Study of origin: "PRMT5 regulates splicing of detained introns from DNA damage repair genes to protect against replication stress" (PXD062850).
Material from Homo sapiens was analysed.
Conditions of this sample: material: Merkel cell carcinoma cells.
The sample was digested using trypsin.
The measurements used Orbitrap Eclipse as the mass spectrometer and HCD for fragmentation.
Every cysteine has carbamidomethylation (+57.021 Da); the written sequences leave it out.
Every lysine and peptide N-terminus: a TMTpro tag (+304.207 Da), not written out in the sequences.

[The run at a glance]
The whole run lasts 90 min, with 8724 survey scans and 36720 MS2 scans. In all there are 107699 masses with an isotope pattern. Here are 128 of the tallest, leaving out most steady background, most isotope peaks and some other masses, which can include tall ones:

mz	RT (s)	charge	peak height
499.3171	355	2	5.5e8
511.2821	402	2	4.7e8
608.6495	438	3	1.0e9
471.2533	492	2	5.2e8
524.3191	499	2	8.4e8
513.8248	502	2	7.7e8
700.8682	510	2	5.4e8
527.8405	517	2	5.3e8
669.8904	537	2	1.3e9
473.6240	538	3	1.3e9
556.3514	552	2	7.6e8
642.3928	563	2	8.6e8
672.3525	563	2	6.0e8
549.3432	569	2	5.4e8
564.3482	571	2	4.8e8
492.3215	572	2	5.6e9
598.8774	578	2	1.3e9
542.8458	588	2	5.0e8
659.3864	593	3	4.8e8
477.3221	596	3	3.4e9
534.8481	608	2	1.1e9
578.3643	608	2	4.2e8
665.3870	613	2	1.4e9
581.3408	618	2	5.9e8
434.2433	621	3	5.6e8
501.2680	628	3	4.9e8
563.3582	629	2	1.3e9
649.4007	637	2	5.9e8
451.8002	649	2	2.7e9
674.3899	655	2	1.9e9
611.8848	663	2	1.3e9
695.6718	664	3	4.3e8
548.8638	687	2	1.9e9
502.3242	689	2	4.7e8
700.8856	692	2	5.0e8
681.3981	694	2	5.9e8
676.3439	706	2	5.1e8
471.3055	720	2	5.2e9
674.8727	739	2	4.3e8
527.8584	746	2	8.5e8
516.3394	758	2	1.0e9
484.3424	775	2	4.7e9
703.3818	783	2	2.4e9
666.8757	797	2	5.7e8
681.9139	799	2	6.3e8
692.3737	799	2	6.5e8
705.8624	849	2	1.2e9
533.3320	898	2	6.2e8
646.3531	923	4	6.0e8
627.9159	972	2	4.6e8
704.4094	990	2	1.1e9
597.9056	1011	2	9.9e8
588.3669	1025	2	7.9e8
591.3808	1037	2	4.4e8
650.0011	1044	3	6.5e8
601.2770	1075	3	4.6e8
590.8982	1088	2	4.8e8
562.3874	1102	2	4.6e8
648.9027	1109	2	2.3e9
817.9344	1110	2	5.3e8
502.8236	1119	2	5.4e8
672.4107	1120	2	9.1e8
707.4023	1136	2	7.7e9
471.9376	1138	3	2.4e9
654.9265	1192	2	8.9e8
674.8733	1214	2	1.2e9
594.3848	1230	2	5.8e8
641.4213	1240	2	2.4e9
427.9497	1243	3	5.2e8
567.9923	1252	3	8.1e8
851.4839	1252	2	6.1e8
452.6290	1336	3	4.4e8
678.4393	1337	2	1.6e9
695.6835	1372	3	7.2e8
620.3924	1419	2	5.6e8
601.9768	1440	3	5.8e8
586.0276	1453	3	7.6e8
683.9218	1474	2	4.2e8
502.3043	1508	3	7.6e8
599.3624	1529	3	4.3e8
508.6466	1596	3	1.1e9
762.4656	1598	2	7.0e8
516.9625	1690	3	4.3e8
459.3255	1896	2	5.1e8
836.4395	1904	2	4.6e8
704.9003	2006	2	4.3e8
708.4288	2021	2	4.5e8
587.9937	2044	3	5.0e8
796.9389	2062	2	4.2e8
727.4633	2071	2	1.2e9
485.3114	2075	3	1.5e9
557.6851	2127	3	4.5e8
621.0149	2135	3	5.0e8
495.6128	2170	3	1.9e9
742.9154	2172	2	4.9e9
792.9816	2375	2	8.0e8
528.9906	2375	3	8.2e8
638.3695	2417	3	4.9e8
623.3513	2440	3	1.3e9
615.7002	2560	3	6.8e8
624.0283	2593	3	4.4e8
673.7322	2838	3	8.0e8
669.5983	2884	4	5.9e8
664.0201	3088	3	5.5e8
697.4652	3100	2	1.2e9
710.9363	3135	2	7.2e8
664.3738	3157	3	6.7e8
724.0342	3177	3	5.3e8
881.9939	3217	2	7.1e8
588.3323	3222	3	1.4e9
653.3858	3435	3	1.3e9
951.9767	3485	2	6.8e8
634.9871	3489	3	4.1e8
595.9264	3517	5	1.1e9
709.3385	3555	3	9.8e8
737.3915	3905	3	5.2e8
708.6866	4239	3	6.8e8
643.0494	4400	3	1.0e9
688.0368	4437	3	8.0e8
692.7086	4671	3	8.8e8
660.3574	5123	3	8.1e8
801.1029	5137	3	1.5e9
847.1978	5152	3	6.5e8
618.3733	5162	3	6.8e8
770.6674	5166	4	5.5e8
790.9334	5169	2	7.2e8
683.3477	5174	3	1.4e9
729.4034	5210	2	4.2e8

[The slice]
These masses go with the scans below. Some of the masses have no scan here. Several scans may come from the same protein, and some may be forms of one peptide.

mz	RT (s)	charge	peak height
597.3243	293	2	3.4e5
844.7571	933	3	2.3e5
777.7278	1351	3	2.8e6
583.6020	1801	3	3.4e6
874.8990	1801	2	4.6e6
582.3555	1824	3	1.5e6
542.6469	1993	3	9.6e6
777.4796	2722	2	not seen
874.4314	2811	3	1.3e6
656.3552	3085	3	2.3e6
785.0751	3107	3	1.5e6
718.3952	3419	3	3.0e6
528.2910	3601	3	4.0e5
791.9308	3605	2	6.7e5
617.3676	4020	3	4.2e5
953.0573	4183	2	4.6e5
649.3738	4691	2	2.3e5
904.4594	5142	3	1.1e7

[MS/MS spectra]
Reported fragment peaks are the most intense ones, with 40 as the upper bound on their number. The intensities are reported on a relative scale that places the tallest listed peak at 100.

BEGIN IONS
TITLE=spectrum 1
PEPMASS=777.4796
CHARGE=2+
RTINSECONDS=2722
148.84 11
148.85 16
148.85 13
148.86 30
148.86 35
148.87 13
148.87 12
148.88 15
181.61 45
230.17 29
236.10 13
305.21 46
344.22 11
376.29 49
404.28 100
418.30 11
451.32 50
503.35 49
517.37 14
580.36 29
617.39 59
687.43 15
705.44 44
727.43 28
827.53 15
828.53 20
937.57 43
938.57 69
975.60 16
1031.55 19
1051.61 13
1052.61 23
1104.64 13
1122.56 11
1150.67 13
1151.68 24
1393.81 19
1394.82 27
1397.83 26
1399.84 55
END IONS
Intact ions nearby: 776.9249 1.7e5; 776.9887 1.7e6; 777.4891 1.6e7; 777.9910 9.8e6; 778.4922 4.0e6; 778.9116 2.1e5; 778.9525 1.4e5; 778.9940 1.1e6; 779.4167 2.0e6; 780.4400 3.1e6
Best hit: VVNPLFEK
Confidence in the match: confident
Protein: Large ribosomal subunit protein eL8 (RPL7A, P62424)
Matched peaks: 305.21 intact tag | 376.29 a1 | 404.28 b1 | 451.32 y1 | 503.35 b2 | 580.36 y2 | 617.39 b3 | 727.43 y3 | 827.53 b5 | 937.57 y5 | 1051.61 y6 | 1150.67 y7

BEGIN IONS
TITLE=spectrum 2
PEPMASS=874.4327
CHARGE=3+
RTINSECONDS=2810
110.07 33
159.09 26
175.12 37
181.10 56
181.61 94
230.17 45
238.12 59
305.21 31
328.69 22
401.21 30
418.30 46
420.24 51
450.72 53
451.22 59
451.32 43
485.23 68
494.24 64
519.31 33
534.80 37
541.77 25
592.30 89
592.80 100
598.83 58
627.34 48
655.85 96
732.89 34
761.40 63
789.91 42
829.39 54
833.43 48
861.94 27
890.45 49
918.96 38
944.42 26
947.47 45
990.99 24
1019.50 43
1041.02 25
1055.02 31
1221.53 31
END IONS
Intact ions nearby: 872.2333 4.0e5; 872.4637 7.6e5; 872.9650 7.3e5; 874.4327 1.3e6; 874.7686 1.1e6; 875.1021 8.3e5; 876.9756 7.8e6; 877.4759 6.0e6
Best hit: SYMAQMDQELAHTCISK
Confidence in the match: tentative
Other contenders: HNAQGQGNGLRYGLSSMQGWR [doubtful]
Protein: Protein ecdysoneless homolog (ECD, O95905), if the peptide is right
Matched peaks (top candidate): 110.07 imm H | 305.21 intact tag | 451.32 y1

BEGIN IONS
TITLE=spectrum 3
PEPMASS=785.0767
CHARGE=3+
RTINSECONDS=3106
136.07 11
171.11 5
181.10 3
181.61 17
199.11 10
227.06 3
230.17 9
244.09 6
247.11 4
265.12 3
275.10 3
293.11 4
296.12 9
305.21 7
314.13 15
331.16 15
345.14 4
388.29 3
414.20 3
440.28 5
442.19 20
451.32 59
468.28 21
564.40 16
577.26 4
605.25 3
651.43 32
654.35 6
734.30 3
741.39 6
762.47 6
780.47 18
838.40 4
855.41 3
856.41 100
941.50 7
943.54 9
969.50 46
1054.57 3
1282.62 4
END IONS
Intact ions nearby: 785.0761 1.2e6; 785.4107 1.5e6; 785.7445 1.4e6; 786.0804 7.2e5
Best hit: YWSDIPTDQYESLK
Confidence in the match: confident
Protein: Importin-13 (IPO13, O94829)
Matched peaks: 136.07 imm Y | 171.11 PT-CO internal | 181.10 PT-H2O internal | 199.11 PT internal | 244.09 DQ internal | 265.12 YE-CO internal | 275.10 YE-H2O internal | 293.11 YE internal | 296.12 PTD-H2O internal | 305.21 intact tag | 314.13 PTD internal | 345.14 TDQ internal | 440.28 a1 | 442.19 PTDQ internal | 451.32 y1 | 468.28 b1 | 564.40 y2 | 605.25 PTDQY internal | 651.43 y3 | 654.35 b2 | 734.30 PTDQYE internal | 741.39 b3 | 762.47 y4-H2O | 780.47 y4 | 838.40 b4-H2O | 856.41 b4 | 941.50 a5 | 943.54 y5 | 969.50 b5 | 1054.57 y6-NH3 | 1282.62 b8

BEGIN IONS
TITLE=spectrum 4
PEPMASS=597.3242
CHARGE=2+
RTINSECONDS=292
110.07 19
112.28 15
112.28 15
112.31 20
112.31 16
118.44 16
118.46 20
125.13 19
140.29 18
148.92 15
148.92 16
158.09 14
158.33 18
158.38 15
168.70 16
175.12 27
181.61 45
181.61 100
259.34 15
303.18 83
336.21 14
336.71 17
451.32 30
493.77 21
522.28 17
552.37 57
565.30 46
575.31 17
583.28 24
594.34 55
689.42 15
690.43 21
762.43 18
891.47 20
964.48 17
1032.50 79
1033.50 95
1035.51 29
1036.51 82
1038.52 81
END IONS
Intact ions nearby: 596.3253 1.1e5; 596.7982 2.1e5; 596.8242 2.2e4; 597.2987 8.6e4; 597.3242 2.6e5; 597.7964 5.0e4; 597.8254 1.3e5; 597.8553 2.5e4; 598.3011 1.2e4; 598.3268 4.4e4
Best hit: STTPAEQR
Confidence in the match: fairly confident
Protein: Isoform B of Membrane cofactor protein (CD46, P15529-2) (or a close relative)
Matched peaks: 158.09 y1-NH3 | 175.12 y1 | 303.18 y2 | 583.28 y5-NH3 | 594.34 b3 | 762.43 b5 | 891.47 b6

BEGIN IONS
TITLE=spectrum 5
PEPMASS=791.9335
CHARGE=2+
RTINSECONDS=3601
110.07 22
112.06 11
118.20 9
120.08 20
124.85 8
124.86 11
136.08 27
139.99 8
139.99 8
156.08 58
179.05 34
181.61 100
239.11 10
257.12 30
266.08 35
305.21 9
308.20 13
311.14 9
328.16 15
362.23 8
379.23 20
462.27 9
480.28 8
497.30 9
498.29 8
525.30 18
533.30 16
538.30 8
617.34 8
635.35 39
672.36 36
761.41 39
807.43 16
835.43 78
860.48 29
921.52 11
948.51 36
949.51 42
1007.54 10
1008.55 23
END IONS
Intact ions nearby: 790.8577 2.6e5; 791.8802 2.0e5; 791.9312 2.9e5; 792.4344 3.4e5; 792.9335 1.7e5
Best hit: GYFYIPPLATH
Confidence in the match: confident
Protein: Isoform B of Membrane cofactor protein (CD46, P15529-2) (or a close relative)
Matched peaks: 110.07 imm H | 120.08 imm F | 136.08 imm Y | 156.08 y1 | 239.11 y2-H2O | 257.12 y2 | 305.21 intact tag | 308.20 IPP internal | 311.14 YF internal | 328.16 y3 | 362.23 b1 | 379.23 PPLA internal | 480.28 PPLAT internal | 497.30 a2 | 525.30 b2 | 538.30 y5 | 617.34 y6-H2O | 635.35 y6 | 672.36 b3 | 807.43 a4 | 835.43 b4 | 948.51 b5 | 949.51 b5 isotope

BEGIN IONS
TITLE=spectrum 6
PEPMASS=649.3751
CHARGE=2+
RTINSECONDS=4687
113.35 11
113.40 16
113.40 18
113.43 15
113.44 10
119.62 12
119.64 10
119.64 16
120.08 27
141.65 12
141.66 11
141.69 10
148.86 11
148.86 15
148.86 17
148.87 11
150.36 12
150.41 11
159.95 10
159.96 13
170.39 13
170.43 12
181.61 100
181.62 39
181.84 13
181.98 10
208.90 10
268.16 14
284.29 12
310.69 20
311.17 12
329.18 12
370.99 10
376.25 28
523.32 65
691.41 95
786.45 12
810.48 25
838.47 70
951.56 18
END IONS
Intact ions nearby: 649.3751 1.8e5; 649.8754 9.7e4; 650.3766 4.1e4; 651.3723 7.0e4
Best hit: AFPAFLQTV
Confidence in the match: confident
Protein: NADH dehydrogenase (ubiquinone) complex I, assembly factor 6 (NDUFAF6, Q330K2)
Matched peaks: 120.08 imm F | 329.18 y3-H2O | 376.25 b1 | 523.32 b2 | 691.41 b4 | 810.48 a5 | 838.47 b5 | 951.56 b6

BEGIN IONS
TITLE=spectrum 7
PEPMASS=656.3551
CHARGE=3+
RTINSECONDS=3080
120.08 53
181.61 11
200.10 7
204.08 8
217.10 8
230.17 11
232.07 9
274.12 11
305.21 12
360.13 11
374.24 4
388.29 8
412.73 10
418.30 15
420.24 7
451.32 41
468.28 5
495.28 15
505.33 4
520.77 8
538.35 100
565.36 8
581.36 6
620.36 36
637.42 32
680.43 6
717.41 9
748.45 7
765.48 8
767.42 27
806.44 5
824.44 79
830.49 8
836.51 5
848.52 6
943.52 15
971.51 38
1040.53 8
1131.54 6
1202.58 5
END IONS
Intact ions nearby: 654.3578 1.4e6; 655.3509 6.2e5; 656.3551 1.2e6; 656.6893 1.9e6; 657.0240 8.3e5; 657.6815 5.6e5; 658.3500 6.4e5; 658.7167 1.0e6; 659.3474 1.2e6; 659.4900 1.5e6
Best hit: LSDFGFCAQVSK
Confidence in the match: confident
Protein: Serine/threonine-protein kinase PAK 4 (PAK4, O96013) (or a close relative)
Matched peaks: 120.08 imm F | 200.10 AQ internal | 204.08 CA-CO internal | 232.07 CA internal | 305.21 intact tag | 360.13 CAQ internal | 374.24 y4-H2O^2+ | 418.30 b1 | 451.32 y1 | 505.33 b2 | 538.35 y2 | 620.36 b3 | 637.42 y3 | 748.45 y4-NH3 | 765.48 y4 | 767.42 b4 | 806.44 b5-H2O | 824.44 b5 | 836.51 y5 | 943.52 a6 | 971.51 b6 | 1131.54 b7 | 1202.58 b8

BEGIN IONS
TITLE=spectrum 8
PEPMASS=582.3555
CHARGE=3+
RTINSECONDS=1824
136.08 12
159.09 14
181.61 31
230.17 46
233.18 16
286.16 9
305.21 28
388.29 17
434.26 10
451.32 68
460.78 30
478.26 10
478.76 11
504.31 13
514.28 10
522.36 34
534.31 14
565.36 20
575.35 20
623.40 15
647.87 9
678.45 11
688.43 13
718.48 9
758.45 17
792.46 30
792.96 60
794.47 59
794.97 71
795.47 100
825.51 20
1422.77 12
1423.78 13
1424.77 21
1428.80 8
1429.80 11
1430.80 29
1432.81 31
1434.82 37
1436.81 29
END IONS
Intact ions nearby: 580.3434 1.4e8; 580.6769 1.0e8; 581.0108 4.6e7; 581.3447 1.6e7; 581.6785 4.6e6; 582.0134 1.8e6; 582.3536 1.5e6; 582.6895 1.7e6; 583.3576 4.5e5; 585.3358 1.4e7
Best hit: FLLFGLQNGK
Confidence in the match: fairly confident
Protein: Tenascin-X (TNXB, P22105)
Matched peaks: 305.21 intact tag | 451.32 y1 | 460.78 y6^2+ | 534.31 y7^2+ | 565.36 b2 | 678.45 b3 | 825.51 b4

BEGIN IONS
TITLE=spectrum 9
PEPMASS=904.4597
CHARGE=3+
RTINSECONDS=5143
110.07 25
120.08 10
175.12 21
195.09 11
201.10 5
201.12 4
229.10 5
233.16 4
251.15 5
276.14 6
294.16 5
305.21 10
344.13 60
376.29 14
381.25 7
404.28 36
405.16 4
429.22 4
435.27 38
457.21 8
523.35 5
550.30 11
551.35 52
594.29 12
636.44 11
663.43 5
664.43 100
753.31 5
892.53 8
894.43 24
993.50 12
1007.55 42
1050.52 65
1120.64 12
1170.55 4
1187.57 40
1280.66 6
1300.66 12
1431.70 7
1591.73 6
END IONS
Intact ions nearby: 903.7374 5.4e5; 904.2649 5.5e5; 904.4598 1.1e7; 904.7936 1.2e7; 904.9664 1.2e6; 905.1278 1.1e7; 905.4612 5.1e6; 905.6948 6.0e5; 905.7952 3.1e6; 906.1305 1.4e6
Best hit: VFLPMDICMLHGVSQEDFLR
Confidence in the match: confident
Protein: NADH dehydrogenase (ubiquinone) complex I, assembly factor 6 (NDUFAF6, Q330K2)
Matched peaks: 110.07 imm H | 120.08 imm F | 175.12 y1 | 195.09 HG internal | 201.10 PM-CO internal | 229.10 PM internal | 251.15 LH internal | 294.16 HGV internal | 305.21 intact tag | 344.13 PMD internal | 376.29 a1 | 404.28 b1 | 405.16 ICM internal | 435.27 y3 | 457.21 LPMD internal | 523.35 a2 | 550.30 y4 | 551.35 b2 | 594.29 y10^2+ | 636.44 a3 | 664.43 b3 | 892.53 b5 | 894.43 y7 | 993.50 y8 | 1007.55 b6 | 1050.52 y9 | 1120.64 b7 | 1170.55 y10-NH3 | 1187.57 y10 | 1280.66 b8 | 1300.66 y11 | 1431.70 y12 | 1591.73 y13

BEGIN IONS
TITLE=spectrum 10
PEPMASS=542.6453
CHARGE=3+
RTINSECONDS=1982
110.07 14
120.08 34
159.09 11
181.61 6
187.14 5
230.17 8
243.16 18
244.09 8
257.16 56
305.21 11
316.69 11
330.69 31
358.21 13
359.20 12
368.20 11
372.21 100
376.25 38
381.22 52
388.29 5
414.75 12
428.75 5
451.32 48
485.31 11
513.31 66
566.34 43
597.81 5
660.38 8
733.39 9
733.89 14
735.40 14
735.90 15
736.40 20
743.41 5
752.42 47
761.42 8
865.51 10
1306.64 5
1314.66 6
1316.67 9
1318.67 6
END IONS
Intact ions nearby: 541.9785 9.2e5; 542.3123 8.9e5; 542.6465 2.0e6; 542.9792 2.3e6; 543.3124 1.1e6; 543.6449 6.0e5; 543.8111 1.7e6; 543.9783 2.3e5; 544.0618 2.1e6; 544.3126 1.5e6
Best hit: AHFTIWDK
Confidence in the match: confident
Protein: Large ribosomal subunit protein mL39 (MRPL39, Q9NYK5)
Matched peaks: 110.07 imm H | 120.08 imm F | 159.09 imm W | 257.16 b2^2+ | 305.21 intact tag | 330.69 b3^2+ | 368.20 y3-NH3^2+ | 372.21 b4-H2O^2+ | 376.25 b1 | 381.22 b4^2+ | 428.75 b5-H2O^2+ | 451.32 y1 | 485.31 a2 | 513.31 b2 | 566.34 y2 | 660.38 b3 | 735.40 y3-NH3 | 743.41 b4-H2O | 752.42 y3 | 761.42 b4 | 865.51 y4

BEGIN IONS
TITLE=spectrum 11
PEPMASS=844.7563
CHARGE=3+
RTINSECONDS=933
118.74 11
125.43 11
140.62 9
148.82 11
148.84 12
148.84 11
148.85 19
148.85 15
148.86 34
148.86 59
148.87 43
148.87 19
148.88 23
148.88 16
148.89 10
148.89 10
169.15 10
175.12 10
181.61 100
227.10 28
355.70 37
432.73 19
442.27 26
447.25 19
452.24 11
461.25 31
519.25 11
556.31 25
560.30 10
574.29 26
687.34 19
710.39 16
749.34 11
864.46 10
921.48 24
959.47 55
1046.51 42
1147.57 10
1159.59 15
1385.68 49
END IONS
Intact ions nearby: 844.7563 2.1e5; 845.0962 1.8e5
Best hit: HGGPGPGGPEPELSPITEGSEAR
Confidence in the match: confident
Protein: RelA-associated inhibitor (PPP1R13L, Q8WUF5)
Matched peaks: 175.12 y1 | 227.10 PE internal | 355.70 b5^2+ | 432.73 b7^2+ | 442.27 b1 | 452.24 b8-H2O^2+ | 461.25 b8^2+ | 519.25 y5 | 556.31 b3 | 574.29 b10^2+ | 687.34 b12^2+ | 710.39 b5 | 749.34 y7 | 864.46 b7 | 921.48 b8 | 959.47 y9 | 1046.51 y10 | 1147.57 b10 | 1159.59 y11 | 1385.68 y13

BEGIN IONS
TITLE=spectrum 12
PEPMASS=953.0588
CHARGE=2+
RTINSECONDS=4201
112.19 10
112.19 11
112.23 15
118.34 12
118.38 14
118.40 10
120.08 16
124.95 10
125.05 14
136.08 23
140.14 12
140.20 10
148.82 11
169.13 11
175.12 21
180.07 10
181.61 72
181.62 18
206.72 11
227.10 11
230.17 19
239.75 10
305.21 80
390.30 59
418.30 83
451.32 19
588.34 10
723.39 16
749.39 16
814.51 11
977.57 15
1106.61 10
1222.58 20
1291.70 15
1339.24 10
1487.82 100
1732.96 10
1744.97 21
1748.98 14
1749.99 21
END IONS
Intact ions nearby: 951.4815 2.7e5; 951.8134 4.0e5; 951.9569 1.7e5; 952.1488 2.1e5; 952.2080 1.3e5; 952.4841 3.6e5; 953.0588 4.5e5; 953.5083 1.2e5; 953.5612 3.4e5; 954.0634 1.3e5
Best hit: LPVANEYLLLSGGVR
Confidence in the match: confident
Protein: Nucleotidyltransferase MB21D2 (MB21D2, Q8IYB1)
Matched peaks: 136.08 imm Y | 175.12 y1 | 305.21 intact tag | 390.30 a1 | 418.30 b1 | 588.34 y6 | 814.51 y8 | 977.57 y9 | 1106.61 y10 | 1291.70 y12 | 1487.82 y14

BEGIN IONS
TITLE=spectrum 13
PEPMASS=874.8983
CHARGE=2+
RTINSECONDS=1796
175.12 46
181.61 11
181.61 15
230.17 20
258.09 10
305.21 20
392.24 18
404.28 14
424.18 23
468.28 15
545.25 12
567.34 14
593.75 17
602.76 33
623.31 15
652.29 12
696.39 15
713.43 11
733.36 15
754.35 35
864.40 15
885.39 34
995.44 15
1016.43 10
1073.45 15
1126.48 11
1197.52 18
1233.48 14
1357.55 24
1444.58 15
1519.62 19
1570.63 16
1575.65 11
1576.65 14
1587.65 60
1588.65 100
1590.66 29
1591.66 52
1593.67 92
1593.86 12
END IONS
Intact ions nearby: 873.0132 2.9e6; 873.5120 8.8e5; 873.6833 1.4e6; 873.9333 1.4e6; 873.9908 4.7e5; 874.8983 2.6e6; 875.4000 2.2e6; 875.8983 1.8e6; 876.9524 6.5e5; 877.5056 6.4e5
Best hit: SCAMMMGCVIER
Confidence in the match: confident
Protein: Large ribosomal subunit protein mL39 (MRPL39, Q9NYK5)
Matched peaks: 175.12 y1 | 305.21 intact tag | 392.24 b1 | 623.31 b3 | 733.36 y6 | 754.35 b4 | 864.40 y7 | 885.39 b5 | 995.44 y8 | 1016.43 b6 | 1073.45 b7 | 1126.48 y9 | 1197.52 y10 | 1233.48 b8 | 1357.55 y11

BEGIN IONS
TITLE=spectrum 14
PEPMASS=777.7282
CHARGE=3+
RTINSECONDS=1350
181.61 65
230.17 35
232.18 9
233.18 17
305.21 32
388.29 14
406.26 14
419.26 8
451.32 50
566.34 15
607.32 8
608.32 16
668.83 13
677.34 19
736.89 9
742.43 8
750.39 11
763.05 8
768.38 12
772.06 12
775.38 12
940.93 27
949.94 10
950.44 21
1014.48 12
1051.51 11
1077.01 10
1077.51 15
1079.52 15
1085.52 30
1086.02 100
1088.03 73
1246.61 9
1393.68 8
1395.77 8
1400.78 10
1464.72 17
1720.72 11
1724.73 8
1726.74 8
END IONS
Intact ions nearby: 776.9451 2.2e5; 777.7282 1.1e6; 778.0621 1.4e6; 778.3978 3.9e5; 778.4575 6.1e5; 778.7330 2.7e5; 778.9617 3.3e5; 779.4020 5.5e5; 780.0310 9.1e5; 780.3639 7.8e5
Best hit: TCTTVAFTQVNSEDK with a sodium ion in place of a proton (+21.982 Da) (unlocalised)
Confidence in the match: fairly confident
Protein: Large ribosomal subunit protein eL8 (RPL7A, P62424)
Matched peaks: 305.21 intact tag | 406.26 b1 | 451.32 y1 | 566.34 y2 | 768.38 b4 | 772.06 precursor-NH3^3+ | 1246.61 y8 | 1393.68 y9 | 1464.72 y10

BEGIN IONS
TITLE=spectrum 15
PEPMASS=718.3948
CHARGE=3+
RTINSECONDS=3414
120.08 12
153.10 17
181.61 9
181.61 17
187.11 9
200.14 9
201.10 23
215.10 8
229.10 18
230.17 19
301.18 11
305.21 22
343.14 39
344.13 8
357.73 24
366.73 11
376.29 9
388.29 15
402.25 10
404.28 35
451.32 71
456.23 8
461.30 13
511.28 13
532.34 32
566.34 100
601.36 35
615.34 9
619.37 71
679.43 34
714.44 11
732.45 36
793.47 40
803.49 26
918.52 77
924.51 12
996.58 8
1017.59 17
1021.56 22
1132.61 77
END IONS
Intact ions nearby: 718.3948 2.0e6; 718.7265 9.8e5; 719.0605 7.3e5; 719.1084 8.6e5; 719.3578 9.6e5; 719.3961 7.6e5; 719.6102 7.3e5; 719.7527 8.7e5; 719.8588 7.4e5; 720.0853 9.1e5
Best hit: VGASLADVDPMNIDK
Confidence in the match: confident
Protein: ATPase family AAA domain-containing protein 2B (ATAD2B, Q9ULI0)
Matched peaks: 187.11 DV-CO internal | 201.10 PM-CO internal | 215.10 DV internal | 229.10 PM internal | 305.21 intact tag | 343.14 PMN internal | 344.13 DPM internal | 376.29 a1 | 404.28 b1 | 451.32 y1 | 456.23 PMNI internal | 461.30 b2 | 511.28 y6^2+ | 532.34 b3 | 566.34 y2 | 601.36 b4-H2O | 619.37 b4 | 679.43 y3 | 714.44 b5-H2O | 732.45 b5 | 793.47 y4 | 803.49 b6 | 918.52 b7 | 924.51 y5 | 1017.59 b8 | 1021.56 y6 | 1132.61 b9

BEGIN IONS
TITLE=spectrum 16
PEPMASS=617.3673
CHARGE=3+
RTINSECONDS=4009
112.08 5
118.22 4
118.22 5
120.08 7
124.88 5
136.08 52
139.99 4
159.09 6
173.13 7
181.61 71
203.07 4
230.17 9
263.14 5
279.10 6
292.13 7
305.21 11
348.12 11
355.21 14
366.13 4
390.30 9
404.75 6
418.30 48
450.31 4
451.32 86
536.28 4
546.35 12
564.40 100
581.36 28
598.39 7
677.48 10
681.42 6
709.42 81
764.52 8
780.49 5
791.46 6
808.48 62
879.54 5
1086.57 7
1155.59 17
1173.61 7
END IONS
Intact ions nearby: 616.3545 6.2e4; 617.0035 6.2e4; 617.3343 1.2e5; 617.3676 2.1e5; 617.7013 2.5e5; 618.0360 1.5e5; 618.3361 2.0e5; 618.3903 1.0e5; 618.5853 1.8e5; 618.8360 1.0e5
Best hit: IYQVYDSILK
Confidence in the match: confident
Protein: AP-2 complex subunit beta (AP2B1, P63010)
Matched peaks: 136.08 imm Y | 203.07 DS internal | 263.14 VY internal | 279.10 YD internal | 292.13 YQ internal | 305.21 intact tag | 348.12 YDS-H2O internal | 366.13 YDS internal | 390.30 a1 | 418.30 b1 | 451.32 y1 | 564.40 y2 | 581.36 b2 | 677.48 y3 | 681.42 a3 | 709.42 b3 | 764.52 y4 | 780.49 a4 | 791.46 b4-NH3 | 808.48 b4 | 879.54 y5 | 1086.57 b6 | 1155.59 b7-H2O | 1173.61 b7

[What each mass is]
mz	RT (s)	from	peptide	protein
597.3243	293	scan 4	STTPAEQR	CD46 (or a close relative)
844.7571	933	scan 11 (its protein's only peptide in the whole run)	HGGPGPGGPEPELSPITEGSEAR	PPP1R13L (rests on one peptide)
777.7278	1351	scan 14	TCTTVAFTQVNSEDK with a sodium ion in place of a proton (+21.982 Da); the site is not settled	RPL7A
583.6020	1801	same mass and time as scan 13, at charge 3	SCAMMMGCVIER	MRPL39
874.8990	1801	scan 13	SCAMMMGCVIER	MRPL39
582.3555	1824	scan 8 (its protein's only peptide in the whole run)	FLLFGLQNGK	TNXB (rests on one peptide)
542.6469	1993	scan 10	AHFTIWDK	MRPL39
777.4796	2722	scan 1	VVNPLFEK	RPL7A
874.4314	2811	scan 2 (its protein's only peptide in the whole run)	SYMAQMDQELAHTCISK (uncertain)	ECD, if the peptide is right (rests on one peptide)
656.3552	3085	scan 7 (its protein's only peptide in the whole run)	LSDFGFCAQVSK	PAK4 (or a close relative) (rests on one peptide)
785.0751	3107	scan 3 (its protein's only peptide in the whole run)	YWSDIPTDQYESLK	IPO13 (rests on one peptide)
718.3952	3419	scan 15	VGASLADVDPMNIDK	ATAD2B
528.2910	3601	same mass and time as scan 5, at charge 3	GYFYIPPLATH	CD46 (or a close relative)
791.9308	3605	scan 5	GYFYIPPLATH	CD46 (or a close relative)
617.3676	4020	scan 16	IYQVYDSILK	AP2B1
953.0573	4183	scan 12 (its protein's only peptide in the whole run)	LPVANEYLLLSGGVR	MB21D2 (rests on one peptide)
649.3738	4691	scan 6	AFPAFLQTV	NDUFAF6
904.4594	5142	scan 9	VFLPMDICMLHGVSQEDFLR	NDUFAF6

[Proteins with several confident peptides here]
- Scans 1 and 14: 2 peptides of Large ribosomal subunit protein eL8 (RPL7A, P62424). These scans cover residues 27-34 and 198-212 of its 266 residues.
- Scans 4 and 5: 2 peptides of Isoform B of Membrane cofactor protein (CD46, P15529-2). These scans cover residues 67-77 and 391-398 of its 399 residues. Each could also come from a close relative.
- Scans 6 and 9: 2 peptides of NADH dehydrogenase (ubiquinone) complex I, assembly factor 6 (NDUFAF6, Q330K2). These scans cover residues 229-248 and 284-292 of its 333 residues.
- Scans 10 and 13: 2 peptides of Large ribosomal subunit protein mL39 (MRPL39, Q9NYK5). These scans cover residues 145-156 and 308-315 of its 338 residues.